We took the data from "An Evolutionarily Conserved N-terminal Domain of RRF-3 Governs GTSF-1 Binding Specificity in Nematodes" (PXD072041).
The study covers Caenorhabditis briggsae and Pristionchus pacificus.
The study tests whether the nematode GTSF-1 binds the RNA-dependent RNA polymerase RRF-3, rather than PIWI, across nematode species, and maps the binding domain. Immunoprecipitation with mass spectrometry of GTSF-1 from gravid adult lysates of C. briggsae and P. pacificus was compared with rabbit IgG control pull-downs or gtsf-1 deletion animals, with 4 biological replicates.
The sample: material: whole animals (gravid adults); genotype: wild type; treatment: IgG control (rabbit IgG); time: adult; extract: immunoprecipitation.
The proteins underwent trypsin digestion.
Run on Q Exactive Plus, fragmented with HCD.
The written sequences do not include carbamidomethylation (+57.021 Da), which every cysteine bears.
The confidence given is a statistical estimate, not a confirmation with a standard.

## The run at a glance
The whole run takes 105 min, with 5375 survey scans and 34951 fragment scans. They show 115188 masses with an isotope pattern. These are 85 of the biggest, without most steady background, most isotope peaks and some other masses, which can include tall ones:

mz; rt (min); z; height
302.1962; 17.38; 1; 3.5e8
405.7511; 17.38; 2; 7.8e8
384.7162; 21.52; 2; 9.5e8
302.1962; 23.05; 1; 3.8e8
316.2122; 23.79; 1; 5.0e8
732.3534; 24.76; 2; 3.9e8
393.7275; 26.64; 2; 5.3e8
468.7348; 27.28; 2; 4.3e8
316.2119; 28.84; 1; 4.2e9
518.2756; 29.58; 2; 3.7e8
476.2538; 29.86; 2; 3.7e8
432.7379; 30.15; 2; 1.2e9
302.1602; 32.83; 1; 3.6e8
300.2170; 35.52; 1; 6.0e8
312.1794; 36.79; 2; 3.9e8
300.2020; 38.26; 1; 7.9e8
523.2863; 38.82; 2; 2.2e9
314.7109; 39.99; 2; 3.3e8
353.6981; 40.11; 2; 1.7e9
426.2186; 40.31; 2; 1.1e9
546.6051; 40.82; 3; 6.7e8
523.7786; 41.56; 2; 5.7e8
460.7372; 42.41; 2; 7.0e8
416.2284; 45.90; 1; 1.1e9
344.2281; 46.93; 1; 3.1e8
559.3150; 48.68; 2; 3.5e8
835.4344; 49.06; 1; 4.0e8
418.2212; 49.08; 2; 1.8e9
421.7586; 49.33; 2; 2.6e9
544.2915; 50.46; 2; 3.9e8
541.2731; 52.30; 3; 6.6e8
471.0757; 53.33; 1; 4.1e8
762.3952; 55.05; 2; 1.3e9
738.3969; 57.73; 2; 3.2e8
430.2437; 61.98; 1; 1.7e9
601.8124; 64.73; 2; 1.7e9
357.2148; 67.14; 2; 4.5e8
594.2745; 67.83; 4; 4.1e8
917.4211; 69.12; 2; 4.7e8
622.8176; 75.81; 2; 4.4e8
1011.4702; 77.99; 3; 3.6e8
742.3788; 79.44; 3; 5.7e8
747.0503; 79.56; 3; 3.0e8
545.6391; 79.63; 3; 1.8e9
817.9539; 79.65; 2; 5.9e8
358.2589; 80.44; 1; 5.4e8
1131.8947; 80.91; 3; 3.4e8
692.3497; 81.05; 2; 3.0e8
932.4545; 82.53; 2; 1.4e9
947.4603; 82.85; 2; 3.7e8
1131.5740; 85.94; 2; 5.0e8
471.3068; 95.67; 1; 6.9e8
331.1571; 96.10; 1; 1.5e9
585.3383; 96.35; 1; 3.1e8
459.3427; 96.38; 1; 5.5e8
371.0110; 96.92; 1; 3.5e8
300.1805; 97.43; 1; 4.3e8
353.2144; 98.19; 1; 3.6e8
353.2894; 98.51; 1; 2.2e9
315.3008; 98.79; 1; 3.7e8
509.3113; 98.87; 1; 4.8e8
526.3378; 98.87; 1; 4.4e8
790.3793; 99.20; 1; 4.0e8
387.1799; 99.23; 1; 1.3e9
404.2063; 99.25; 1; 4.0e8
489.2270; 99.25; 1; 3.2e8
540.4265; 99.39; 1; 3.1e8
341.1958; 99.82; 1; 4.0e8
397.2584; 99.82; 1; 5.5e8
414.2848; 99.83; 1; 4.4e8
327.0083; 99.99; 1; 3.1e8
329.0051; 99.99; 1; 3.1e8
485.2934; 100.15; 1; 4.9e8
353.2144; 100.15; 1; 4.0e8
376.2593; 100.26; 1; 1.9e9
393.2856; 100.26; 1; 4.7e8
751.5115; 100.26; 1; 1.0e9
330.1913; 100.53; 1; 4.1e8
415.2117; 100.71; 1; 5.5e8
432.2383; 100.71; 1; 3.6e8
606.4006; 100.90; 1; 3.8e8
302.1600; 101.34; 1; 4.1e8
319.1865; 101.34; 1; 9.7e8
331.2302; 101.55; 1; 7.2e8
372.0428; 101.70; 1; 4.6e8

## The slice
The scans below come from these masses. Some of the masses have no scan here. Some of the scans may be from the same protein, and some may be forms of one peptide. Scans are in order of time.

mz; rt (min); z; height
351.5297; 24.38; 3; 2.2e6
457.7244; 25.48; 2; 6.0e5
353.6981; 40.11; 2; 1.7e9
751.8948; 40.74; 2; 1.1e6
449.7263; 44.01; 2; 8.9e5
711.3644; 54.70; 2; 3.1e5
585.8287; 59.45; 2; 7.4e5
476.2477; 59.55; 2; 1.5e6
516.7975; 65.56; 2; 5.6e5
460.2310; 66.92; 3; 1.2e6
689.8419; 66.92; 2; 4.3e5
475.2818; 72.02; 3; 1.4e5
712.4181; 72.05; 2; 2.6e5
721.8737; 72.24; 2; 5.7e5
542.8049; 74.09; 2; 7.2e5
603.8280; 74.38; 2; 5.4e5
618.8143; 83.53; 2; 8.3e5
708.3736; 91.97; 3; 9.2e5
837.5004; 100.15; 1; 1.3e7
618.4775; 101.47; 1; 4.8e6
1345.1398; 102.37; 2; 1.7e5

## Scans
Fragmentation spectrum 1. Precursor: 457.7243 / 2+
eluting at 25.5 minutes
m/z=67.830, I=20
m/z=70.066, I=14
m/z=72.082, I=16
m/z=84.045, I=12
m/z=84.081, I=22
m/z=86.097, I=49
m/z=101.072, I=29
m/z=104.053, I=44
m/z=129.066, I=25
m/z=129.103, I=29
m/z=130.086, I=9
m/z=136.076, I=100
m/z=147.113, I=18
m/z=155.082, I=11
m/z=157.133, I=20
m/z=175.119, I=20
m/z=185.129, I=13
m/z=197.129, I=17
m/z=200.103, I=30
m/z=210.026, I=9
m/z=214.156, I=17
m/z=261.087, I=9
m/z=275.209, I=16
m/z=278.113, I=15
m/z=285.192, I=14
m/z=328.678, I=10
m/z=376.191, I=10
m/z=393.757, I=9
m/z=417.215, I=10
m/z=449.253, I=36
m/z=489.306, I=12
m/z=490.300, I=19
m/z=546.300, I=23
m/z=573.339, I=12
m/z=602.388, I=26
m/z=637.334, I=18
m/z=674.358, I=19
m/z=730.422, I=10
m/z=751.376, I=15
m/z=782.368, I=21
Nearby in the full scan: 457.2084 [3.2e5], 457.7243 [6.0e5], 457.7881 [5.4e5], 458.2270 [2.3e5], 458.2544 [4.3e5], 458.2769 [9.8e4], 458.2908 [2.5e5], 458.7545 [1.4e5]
Suggested sequence: YNM(+15.99)TTIR
Chance of being right: 99%
From: Medium-chain acyl-CoA ligase ACSF2, mitochondrial (WBGene00280582, A0A2A6C0G3, Pristionchus pacificus)
Peak annotations:
mz,ion
175.12,y1
490.30,y4
637.33,y5
751.38,y6
376.19,y6++
278.11,b2
573.34,y5-CH4SO
261.09,b2-NH3
86.10,L/I immonium
104.05,M immonium
136.08,Y immonium

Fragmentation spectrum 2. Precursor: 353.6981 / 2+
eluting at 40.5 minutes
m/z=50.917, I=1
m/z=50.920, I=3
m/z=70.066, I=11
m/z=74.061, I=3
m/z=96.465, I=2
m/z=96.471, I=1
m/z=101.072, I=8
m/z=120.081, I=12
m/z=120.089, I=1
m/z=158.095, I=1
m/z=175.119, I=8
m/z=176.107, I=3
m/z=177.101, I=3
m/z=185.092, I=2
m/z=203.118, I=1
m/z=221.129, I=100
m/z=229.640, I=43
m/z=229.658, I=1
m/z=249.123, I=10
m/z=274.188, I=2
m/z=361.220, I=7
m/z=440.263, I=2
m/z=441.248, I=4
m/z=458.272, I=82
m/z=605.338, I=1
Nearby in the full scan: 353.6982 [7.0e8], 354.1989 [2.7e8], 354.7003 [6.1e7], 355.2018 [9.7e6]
Suggested sequence: unidentified

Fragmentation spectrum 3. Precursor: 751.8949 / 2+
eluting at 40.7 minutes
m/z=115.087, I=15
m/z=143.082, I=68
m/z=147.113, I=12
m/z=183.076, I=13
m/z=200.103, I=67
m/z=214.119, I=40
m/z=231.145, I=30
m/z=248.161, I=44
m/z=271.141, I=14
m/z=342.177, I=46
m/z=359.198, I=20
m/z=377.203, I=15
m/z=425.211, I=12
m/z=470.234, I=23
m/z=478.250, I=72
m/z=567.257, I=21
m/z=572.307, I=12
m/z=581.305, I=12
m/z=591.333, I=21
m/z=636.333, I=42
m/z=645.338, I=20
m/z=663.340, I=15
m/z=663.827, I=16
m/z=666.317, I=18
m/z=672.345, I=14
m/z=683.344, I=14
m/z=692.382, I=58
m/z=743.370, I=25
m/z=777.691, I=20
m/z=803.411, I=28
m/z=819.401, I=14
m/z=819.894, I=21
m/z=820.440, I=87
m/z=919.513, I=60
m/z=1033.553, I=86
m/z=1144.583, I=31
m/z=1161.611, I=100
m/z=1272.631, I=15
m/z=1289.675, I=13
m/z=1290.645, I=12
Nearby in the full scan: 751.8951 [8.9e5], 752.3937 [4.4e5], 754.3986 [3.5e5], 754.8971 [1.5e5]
Suggested sequence: AAAQQNVQTITETK
Chance of being right: 99%
From: Grl-16 (WBGene00277956, A0A2A6CEN8, Pristionchus pacificus)
Peak annotations:
mz,ion
147.11,y1
248.16,y2
377.20,y3
478.25,y4
591.33,y5
692.38,y6
820.44,y7
919.51,y8
1033.55,y9
1161.61,y10
581.31,y10++
1289.68,y11
645.34,y11++
143.08,b2
214.12,b3
342.18,b4
470.23,b5
683.34,b7
803.41,y7-NH3
1144.58,y10-NH3
572.31,y10-H2O++
1272.63,y11-NH3
636.33,y11-H2O++
672.35,y12-NH3++
567.26,b6-NH3
666.32,b7-NH3
115.09,a2
200.10,AQ internal
271.14,AAQ internal

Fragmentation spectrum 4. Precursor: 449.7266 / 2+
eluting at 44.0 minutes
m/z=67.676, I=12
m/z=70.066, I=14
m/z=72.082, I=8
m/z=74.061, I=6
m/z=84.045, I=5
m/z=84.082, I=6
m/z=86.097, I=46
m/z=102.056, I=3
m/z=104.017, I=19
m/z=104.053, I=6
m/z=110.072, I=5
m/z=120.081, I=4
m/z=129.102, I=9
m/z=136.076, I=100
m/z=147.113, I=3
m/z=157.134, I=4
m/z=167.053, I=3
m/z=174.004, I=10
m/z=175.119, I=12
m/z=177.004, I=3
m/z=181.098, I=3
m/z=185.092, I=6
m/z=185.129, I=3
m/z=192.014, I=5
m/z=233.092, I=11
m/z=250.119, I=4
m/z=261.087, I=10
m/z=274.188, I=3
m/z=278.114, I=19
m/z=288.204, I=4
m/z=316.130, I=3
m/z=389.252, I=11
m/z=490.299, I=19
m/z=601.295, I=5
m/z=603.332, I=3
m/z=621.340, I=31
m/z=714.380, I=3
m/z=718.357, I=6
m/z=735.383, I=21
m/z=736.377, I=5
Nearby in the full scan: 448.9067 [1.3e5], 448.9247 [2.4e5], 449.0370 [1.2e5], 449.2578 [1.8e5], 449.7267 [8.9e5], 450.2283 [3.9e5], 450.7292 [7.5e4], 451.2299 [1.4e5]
Against scan 1, this peptide measures about 16.00 Da lighter. The peaks in common include scan 1's b2, y1 and y4. Shifted by that mass: scan 1's y5 to 621.34, y6 to 735.38.
Suggested sequence: YNMTTIR
Chance of being right: 99%
From: Medium-chain acyl-CoA ligase ACSF2, mitochondrial (WBGene00280582, A0A2A6C0G3, Pristionchus pacificus)
Peak annotations:
mz,ion
175.12,y1
288.20,y2
389.25,y3
490.30,y4
621.34,y5
735.38,y6
278.11,b2
603.33,y5-H2O
718.36,y6-NH3
261.09,b2-NH3
250.12,a2
74.06,T immonium
86.10,L/I immonium
104.05,M immonium
136.08,Y immonium

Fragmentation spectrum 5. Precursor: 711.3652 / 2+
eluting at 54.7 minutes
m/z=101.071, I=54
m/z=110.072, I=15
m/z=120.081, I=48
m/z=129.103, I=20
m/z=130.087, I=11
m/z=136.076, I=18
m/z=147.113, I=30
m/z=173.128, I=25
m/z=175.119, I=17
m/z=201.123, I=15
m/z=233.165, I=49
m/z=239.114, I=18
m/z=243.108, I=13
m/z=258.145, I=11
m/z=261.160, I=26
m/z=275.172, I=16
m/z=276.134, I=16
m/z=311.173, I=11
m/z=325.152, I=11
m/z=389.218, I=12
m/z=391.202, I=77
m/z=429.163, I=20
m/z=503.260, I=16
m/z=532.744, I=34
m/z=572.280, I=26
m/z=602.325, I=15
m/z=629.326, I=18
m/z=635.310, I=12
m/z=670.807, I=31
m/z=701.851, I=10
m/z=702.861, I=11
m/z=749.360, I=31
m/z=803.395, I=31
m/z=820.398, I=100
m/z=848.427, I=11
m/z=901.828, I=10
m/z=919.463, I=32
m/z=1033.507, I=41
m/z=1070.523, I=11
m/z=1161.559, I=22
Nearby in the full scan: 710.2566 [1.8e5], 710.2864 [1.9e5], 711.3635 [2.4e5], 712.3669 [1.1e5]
Suggested sequence: LFQNVANTCVQK
Chance of being right: 99%
From: CCR4-NOT transcription complex subunit 1 (WBGene00104951, A0A2A6BAN7, Pristionchus pacificus)
Peak annotations:
mz,ion
147.11,y1
275.17,y2
635.31,y5
749.36,y6
820.40,y7
919.46,y8
1033.51,y9
1161.56,y10
261.16,b2
389.22,b3
503.26,b4
602.33,b5
129.10,y1-H2O
130.09,y1-NH3
258.15,y2-NH3
572.28,y10-H2O++
233.17,a2
243.11,QN internal
276.13,FQ internal
101.07,Q immonium
120.08,F immonium

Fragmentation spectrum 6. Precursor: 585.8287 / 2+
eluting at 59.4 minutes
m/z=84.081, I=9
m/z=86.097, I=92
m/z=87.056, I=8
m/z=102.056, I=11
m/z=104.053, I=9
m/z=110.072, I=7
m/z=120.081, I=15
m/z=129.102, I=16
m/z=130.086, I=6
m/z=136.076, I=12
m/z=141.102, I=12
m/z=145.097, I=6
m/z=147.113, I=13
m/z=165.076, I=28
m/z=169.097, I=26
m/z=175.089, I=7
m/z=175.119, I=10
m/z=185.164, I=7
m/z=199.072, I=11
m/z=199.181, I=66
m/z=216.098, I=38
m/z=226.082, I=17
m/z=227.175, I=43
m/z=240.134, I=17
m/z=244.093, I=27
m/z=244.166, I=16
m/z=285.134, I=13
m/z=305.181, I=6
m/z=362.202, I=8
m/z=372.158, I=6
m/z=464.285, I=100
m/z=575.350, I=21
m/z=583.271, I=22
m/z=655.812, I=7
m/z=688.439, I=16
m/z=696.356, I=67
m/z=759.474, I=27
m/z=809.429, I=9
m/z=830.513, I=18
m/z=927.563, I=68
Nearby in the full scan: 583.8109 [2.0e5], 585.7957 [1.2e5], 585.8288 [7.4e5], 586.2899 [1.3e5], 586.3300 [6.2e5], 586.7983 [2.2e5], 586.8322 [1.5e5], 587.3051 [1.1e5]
Suggested sequence: NEPAALTTVVR
Chance of being right: 99%
From: CCR4-NOT transcription complex subunit 1 (WBGene00104951, A0A2A6BAN7, Pristionchus pacificus)
Peak annotations:
mz,ion
175.12,y1
575.35,y5
688.44,y6
759.47,y7
830.51,y8
927.56,y9
464.29,y9++
244.09,b2
226.08,b2-H2O
87.06,a1
216.10,a2
141.10,PA-CO internal
169.10,PA internal
240.13,PAA internal
86.10,L/I immonium
102.06,E immonium

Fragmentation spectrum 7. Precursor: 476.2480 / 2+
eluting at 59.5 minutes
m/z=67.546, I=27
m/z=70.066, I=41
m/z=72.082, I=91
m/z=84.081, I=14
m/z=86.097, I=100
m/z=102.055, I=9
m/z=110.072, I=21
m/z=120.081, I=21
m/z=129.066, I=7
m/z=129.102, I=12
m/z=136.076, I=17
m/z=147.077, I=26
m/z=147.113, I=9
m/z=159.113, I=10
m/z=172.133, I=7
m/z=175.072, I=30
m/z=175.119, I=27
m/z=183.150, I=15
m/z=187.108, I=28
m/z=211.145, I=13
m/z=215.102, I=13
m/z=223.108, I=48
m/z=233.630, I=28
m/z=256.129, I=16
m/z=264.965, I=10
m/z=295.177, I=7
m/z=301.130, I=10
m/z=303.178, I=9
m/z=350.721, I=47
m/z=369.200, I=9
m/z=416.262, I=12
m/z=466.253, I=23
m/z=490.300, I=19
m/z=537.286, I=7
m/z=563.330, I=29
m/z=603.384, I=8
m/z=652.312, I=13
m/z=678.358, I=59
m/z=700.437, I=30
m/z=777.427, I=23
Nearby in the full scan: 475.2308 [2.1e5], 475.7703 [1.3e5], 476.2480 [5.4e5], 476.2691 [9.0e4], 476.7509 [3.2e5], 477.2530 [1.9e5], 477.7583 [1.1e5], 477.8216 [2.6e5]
Suggested sequence: SSVDFLQR
Chance of being right: 99%
From: CCR4-NOT transcription complex subunit 1 (WBGene00104951, A0A2A6BAN7, Pristionchus pacificus)
Peak annotations:
mz,ion
175.12,y1
303.18,y2
416.26,y3
563.33,y4
678.36,y5
777.43,y6
175.07,b2
256.13,b3-H2O
147.08,a2
159.11,SV-CO internal
187.11,SV internal
215.10,VD internal
72.08,V immonium
86.10,L/I immonium
120.08,F immonium

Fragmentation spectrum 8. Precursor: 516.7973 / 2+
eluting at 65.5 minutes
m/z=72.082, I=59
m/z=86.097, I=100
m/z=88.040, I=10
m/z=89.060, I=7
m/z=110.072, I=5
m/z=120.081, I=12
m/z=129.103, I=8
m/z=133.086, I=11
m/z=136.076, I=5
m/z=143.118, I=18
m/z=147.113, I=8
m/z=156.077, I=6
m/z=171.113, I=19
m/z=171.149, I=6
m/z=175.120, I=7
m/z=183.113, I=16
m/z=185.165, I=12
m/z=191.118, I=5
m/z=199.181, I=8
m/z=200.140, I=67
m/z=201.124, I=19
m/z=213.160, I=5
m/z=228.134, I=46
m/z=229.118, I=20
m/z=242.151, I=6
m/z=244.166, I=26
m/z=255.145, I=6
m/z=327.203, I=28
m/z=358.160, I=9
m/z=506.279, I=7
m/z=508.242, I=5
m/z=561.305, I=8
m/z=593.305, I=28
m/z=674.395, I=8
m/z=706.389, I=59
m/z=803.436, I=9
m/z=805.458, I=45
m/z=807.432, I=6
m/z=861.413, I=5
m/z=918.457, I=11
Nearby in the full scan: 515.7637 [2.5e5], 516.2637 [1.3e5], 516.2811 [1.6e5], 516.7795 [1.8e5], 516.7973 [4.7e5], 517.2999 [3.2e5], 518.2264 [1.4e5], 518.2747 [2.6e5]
Suggested sequence: NLVLSAYPR
Chance of being right: 99%
From: CCR4-NOT transcription complex subunit 1 (WBGene00104951, A0A2A6BAN7, Pristionchus pacificus)
Peak annotations:
mz,ion
175.12,y1
593.31,y5
706.39,y6
805.46,y7
228.13,b2
327.20,b3
255.15,y2-NH3
200.14,a2
183.11,LS-H2O internal
185.17,LV-CO internal
201.12,LS internal
213.16,LV internal
72.08,V immonium
86.10,L/I immonium
136.08,Y immonium

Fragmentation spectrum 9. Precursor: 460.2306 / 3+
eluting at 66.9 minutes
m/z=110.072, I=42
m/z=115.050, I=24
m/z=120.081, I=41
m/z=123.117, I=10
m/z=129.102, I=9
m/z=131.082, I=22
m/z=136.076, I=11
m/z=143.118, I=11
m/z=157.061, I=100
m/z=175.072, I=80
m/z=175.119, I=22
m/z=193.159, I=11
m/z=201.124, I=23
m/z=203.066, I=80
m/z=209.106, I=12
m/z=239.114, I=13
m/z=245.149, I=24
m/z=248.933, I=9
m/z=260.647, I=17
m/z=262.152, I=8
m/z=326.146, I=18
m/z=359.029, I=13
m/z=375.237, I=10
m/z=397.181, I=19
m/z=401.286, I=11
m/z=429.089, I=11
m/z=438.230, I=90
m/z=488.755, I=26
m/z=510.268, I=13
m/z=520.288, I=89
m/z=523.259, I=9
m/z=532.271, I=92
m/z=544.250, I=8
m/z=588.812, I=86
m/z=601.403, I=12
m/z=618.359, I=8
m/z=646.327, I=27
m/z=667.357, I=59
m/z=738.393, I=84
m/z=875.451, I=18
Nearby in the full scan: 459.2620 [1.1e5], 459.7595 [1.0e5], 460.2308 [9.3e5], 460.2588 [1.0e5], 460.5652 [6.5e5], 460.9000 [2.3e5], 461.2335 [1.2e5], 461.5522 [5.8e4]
Suggested sequence: SDISTHAFPTFR
Chance of being right: 99%
From: Medium-chain acyl-CoA ligase ACSF2, mitochondrial (WBGene00280582, A0A2A6C0G3, Pristionchus pacificus)
Peak annotations:
mz,ion
175.12,y1
520.29,y4
260.65,y4++
667.36,y5
738.39,y6
875.45,y7
438.23,y7++
488.76,y8++
532.27,y9++
588.81,y10++
646.33,y11++
203.07,b2
175.07,a2
201.12,IS internal
239.11,TH internal
326.15,STH internal
397.18,STHA internal
110.07,H immonium
120.08,F immonium

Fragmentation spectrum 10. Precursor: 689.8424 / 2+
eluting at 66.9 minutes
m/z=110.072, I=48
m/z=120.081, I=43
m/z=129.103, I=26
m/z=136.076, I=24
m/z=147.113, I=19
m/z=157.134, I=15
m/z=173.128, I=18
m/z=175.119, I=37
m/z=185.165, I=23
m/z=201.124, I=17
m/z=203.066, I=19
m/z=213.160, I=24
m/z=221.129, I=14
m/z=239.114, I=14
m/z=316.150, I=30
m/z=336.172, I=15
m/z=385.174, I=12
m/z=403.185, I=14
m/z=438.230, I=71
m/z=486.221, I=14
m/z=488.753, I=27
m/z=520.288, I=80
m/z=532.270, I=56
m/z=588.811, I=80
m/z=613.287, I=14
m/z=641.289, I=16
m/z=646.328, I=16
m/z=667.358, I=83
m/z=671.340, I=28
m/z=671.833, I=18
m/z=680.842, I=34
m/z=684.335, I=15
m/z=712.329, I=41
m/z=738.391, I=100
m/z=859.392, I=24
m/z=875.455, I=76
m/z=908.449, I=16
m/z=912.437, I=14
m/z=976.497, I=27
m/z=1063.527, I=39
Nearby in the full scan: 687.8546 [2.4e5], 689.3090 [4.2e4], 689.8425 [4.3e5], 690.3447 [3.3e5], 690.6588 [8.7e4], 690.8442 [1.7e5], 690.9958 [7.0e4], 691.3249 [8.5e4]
Same neutral mass as scan 9, in a different charge state and at about the same time. The peaks in common include that scan's y5, y6, y7, y7++, y8++, y9++, y10++ and y11++.
Suggested sequence: SDISTHAFPTFR
Chance of being right: 99%
From: Medium-chain acyl-CoA ligase ACSF2, mitochondrial (WBGene00280582, A0A2A6C0G3, Pristionchus pacificus)
Peak annotations:
mz,ion
175.12,y1
520.29,y4
667.36,y5
738.39,y6
875.46,y7
438.23,y7++
976.50,y8
488.75,y8++
1063.53,y9
532.27,y9++
588.81,y10++
646.33,y11++
203.07,b2
316.15,b3
403.19,b4
641.29,b6
712.33,b7
859.39,b8
385.17,b4-H2O
486.22,b5-H2O
684.34,a7
680.84,prec-H2O++
173.13,IS-CO internal
201.12,IS internal
239.11,TH internal
110.07,H immonium
120.08,F immonium

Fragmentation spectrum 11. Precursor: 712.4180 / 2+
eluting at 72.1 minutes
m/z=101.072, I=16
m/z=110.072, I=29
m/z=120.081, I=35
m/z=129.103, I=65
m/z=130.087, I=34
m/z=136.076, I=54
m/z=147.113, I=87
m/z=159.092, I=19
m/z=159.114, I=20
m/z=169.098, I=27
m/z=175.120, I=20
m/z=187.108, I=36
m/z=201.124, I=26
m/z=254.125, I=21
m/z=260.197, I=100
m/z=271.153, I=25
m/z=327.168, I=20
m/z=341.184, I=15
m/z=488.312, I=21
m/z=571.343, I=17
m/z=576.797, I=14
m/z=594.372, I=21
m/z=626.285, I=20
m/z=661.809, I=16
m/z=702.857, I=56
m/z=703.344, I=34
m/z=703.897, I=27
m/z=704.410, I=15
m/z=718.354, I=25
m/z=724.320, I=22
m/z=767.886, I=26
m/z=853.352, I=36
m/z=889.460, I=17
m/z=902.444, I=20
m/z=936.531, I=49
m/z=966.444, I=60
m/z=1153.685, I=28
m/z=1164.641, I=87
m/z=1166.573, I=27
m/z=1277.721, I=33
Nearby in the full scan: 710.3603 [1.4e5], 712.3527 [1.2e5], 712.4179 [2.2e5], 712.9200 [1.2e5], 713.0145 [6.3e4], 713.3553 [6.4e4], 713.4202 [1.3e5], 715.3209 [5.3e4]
Suggested sequence: NRPIIVQDLDLK
Chance of being right: 90%
From: CCR4-NOT transcription complex subunit 1 (WBGene00104951, A0A2A6BAN7, Pristionchus pacificus)
Peak annotations:
mz,ion
147.11,y1
260.20,y2
488.31,y4
1153.69,y10
271.15,b2
594.37,b5
936.53,b8
1164.64,b10
1277.72,b11
129.10,y1-H2O
130.09,y1-NH3
254.13,b2-NH3
703.90,prec-NH3++
101.07,Q immonium

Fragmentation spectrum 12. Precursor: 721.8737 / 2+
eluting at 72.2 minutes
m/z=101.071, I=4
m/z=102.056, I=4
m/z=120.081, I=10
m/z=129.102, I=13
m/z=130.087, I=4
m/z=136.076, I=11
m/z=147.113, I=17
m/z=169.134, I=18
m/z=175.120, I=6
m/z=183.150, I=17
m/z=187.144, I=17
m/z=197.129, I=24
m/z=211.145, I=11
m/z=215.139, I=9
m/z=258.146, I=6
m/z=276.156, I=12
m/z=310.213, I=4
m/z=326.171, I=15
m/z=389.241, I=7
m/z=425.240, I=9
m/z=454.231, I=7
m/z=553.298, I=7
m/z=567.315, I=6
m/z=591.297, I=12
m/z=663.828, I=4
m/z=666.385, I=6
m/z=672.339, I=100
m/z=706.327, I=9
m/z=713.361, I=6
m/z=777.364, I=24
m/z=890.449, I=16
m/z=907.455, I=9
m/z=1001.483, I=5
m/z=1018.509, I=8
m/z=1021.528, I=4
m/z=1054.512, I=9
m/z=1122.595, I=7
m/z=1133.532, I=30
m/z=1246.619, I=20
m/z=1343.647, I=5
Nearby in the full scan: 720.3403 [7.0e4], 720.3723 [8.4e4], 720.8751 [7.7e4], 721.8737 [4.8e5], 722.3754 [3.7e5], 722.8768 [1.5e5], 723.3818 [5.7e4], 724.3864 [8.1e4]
Suggested sequence: VPLDQLADSDIEK
Chance of being right: 99%
From: CCR4-NOT transcription complex subunit 1 (WBGene00104951, A0A2A6BAN7, Pristionchus pacificus)
Peak annotations:
mz,ion
147.11,y1
276.16,y2
389.24,y3
591.30,y5
706.33,y6
777.36,y7
890.45,y8
1018.51,y9
1133.53,y10
1246.62,y11
672.34,y12++
197.13,b2
310.21,b3
425.24,b4
553.30,b5
666.39,b6
1054.51,b10
129.10,y1-H2O
130.09,y1-NH3
258.15,y2-H2O
1001.48,y9-NH3
663.83,y12-NH3++
169.13,a2
713.36,prec-NH3++
183.15,PL-CO internal
211.15,PL internal
326.17,PLD internal
454.23,PLDQ internal
567.32,PLDQL internal
101.07,Q immonium
102.06,E immonium

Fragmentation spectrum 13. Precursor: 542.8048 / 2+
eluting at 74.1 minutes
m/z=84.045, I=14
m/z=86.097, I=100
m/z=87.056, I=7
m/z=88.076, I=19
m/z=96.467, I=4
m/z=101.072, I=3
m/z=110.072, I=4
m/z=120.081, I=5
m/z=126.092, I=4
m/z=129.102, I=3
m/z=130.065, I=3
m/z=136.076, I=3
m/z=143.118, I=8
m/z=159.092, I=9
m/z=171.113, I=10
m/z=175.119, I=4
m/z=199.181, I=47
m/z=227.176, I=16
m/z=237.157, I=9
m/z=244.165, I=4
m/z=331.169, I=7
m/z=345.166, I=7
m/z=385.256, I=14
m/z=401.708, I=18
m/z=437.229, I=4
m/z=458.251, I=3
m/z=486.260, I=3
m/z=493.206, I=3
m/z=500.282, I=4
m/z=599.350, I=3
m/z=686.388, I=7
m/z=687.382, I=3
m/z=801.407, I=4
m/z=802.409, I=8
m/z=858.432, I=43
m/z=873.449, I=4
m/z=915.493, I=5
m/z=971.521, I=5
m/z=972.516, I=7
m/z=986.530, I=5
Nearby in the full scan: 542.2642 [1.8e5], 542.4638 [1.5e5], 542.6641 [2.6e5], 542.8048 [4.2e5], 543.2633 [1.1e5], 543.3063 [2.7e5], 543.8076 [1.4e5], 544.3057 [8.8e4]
Suggested sequence: LLGDSVDPLR
Chance of being right: 99%
From: CCR4-NOT transcription complex subunit 1 (WBGene00104951, A0A2A6BAN7, Pristionchus pacificus)
Peak annotations:
mz,ion
175.12,y1
385.26,y3
500.28,y4
599.35,y5
686.39,y6
801.41,y7
858.43,y8
971.52,y9
227.18,b2
486.26,b5
199.18,a2
143.12,LG-CO internal
171.11,LG internal
86.10,L/I immonium

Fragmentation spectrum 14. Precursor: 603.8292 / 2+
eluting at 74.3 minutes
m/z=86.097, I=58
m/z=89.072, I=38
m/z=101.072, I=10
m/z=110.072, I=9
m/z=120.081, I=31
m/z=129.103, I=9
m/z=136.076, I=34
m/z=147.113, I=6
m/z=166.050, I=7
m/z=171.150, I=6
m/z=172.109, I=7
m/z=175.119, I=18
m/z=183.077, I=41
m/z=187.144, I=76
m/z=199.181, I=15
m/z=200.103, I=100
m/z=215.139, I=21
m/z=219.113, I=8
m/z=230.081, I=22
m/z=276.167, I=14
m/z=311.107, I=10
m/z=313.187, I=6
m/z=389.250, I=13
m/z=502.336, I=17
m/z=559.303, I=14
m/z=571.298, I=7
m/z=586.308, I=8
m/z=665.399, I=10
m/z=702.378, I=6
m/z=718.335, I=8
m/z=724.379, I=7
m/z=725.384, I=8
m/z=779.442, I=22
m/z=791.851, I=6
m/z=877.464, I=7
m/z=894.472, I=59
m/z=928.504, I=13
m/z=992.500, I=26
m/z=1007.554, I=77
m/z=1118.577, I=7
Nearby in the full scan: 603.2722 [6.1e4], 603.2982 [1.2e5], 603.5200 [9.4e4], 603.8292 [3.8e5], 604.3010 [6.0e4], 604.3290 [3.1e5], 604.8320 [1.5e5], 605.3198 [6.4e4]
Suggested sequence: AQLDNYLLTR
Chance of being right: 99%
From: CCR4-NOT transcription complex subunit 1 (WBGene00104951, A0A2A6BAN7, Pristionchus pacificus)
Peak annotations:
mz,ion
175.12,y1
276.17,y2
389.25,y3
502.34,y4
665.40,y5
779.44,y6
894.47,y7
1007.55,y8
200.10,b2
313.19,b3
1118.58,y9-NH3
559.30,y9-H2O++
183.08,b2-NH3
172.11,a2
187.14,LT-CO internal
215.14,LT internal
86.10,L/I immonium
101.07,Q immonium
136.08,Y immonium

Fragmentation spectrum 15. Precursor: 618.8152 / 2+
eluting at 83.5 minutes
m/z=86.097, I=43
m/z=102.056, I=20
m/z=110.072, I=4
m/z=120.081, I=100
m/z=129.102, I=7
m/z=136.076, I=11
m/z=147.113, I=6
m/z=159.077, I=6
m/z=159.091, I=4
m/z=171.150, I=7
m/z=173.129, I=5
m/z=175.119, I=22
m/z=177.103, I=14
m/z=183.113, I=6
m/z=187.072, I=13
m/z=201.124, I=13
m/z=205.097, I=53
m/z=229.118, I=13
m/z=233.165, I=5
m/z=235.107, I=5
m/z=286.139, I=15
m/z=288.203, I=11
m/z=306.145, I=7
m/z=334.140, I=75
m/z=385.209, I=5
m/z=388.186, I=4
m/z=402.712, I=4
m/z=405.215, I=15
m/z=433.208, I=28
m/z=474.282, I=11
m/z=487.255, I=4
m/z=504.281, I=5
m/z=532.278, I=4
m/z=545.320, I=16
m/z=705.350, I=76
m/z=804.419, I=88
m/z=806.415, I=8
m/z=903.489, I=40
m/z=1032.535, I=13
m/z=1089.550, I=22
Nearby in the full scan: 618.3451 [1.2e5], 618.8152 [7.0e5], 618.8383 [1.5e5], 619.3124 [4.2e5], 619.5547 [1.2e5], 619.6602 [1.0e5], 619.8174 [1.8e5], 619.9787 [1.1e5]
Suggested sequence: FGEVVCAWIR
Chance of being right: 99%
From: Medium-chain acyl-CoA ligase ACSF2, mitochondrial (WBGene00280582, A0A2A6C0G3, Pristionchus pacificus)
Peak annotations:
mz,ion
175.12,y1
288.20,y2
474.28,y3
545.32,y4
705.35,y5
804.42,y6
402.71,y6++
903.49,y7
1032.54,y8
1089.55,y9
205.10,b2
334.14,b3
433.21,b4
532.28,b5
177.10,a2
306.15,a3
405.22,a4
504.28,a5
159.08,GE-CO internal
187.07,GE internal
201.12,EV-CO internal
229.12,EV internal
286.14,GEV internal
385.21,GEVV internal
86.10,L/I immonium
102.06,E immonium
120.08,F immonium
159.09,W immonium

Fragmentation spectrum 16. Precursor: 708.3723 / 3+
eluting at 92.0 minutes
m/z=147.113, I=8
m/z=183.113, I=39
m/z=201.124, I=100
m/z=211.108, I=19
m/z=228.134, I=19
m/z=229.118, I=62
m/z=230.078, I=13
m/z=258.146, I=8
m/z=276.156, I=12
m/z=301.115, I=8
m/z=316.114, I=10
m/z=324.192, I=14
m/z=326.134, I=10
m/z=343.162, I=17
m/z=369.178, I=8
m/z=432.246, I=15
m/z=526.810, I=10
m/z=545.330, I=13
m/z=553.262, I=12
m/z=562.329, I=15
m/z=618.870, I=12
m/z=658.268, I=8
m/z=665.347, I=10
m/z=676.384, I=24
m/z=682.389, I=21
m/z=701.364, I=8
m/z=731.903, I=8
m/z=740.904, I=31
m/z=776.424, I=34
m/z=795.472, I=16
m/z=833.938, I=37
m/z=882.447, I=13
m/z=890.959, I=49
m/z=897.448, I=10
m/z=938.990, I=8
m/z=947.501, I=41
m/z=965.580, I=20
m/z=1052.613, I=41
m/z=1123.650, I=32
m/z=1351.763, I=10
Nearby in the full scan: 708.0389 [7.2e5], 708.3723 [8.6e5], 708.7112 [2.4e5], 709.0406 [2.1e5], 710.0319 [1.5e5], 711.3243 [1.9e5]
Suggested sequence: EVLNDAEDLASGLLHLGVEK selected as M+1
Chance of being right: 99%
From: Medium-chain acyl-CoA ligase ACSF2, mitochondrial (WBGene00280582, A0A2A6C0G3, Pristionchus pacificus)
Peak annotations:
mz,ion
147.11,y1
276.16,y2
432.25,y4
545.33,y5
682.39,y6
795.47,y7
965.58,y9
1052.61,y10
526.81,y10++
1123.65,y11
562.33,y11++
618.87,y12++
1351.76,y13
676.38,y13++
740.90,y14++
776.42,y15++
833.94,y16++
890.96,y17++
947.50,y18++
229.12,b2
258.15,y2-H2O
731.90,y14-H2O++
882.45,y17-NH3++
938.99,y18-NH3++
211.11,b2-H2O
324.19,b3-H2O
553.26,b5-H2O
201.12,a2
228.13,LN internal
230.08,ND internal
301.12,NDA internal
316.11,DAE internal
343.16,LND internal

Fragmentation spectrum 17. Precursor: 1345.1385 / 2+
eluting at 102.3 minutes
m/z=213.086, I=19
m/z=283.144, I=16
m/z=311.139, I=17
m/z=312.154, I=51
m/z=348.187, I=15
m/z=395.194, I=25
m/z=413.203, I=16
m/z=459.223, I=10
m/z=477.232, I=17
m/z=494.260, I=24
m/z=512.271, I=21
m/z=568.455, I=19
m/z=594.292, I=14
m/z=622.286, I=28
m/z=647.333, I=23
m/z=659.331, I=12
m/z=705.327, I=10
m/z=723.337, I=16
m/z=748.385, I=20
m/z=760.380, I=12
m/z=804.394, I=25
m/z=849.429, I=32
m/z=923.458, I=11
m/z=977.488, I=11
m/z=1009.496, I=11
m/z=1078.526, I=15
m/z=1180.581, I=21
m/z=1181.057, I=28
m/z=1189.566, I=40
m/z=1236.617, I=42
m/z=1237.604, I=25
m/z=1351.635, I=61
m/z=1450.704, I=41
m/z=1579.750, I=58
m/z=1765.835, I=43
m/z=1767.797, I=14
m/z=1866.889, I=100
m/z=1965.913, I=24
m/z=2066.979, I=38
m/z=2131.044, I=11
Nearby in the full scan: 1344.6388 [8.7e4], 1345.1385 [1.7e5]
Suggested sequence: unassigned

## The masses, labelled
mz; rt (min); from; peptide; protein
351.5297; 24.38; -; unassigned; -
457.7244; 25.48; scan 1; YNM(+15.99)TTIR; Medium-chain acyl-CoA ligase ACSF2, mitochondrial (A0A2A6C0G3)
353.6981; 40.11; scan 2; unassigned; -
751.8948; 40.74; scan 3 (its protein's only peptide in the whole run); AAAQQNVQTITETK; Grl-16 (A0A2A6CEN8) (rests on one peptide)
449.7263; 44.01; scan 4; YNMTTIR; Medium-chain acyl-CoA ligase ACSF2, mitochondrial (A0A2A6C0G3)
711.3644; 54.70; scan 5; LFQNVANTCVQK; CCR4-NOT transcription complex subunit 1 (A0A2A6BAN7)
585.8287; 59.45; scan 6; NEPAALTTVVR; CCR4-NOT transcription complex subunit 1 (A0A2A6BAN7)
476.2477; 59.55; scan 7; SSVDFLQR; CCR4-NOT transcription complex subunit 1 (A0A2A6BAN7)
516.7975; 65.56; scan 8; NLVLSAYPR; CCR4-NOT transcription complex subunit 1 (A0A2A6BAN7)
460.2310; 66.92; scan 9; SDISTHAFPTFR; Medium-chain acyl-CoA ligase ACSF2, mitochondrial (A0A2A6C0G3)
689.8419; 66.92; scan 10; SDISTHAFPTFR; Medium-chain acyl-CoA ligase ACSF2, mitochondrial (A0A2A6C0G3)
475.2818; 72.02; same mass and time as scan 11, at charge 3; NRPIIVQDLDLK; CCR4-NOT transcription complex subunit 1 (A0A2A6BAN7)
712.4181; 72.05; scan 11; NRPIIVQDLDLK; CCR4-NOT transcription complex subunit 1 (A0A2A6BAN7)
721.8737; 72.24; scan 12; VPLDQLADSDIEK; CCR4-NOT transcription complex subunit 1 (A0A2A6BAN7)
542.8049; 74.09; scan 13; LLGDSVDPLR; CCR4-NOT transcription complex subunit 1 (A0A2A6BAN7)
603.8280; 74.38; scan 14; AQLDNYLLTR; CCR4-NOT transcription complex subunit 1 (A0A2A6BAN7)
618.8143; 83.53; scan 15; FGEVVCAWIR; Medium-chain acyl-CoA ligase ACSF2, mitochondrial (A0A2A6C0G3)
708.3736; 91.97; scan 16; EVLNDAEDLASGLLHLGVEK selected as M+1; Medium-chain acyl-CoA ligase ACSF2, mitochondrial (A0A2A6C0G3)
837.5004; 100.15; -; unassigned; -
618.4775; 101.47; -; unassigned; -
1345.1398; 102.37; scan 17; unassigned; -

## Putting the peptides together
- Scans 1, 4, 9, 10, 15 and 16: 4 peptides of Medium-chain acyl-CoA ligase ACSF2, mitochondrial (WBGene00280582, A0A2A6C0G3, Pristionchus pacificus). These scans cover residues 105-124, 204-215, 328-334 and 692-701 of its 784 residues.
- Scans 5, 6, 7, 8, 11, 12, 13 and 14: 8 peptides of CCR4-NOT transcription complex subunit 1 (WBGene00104951, A0A2A6BAN7, Pristionchus pacificus). These scans cover residues 1113-1124, 1530-1542, 1901-1911, 2046-2055, 2126-2134, 2175-2192 and 2349-2360 of its 2388 residues.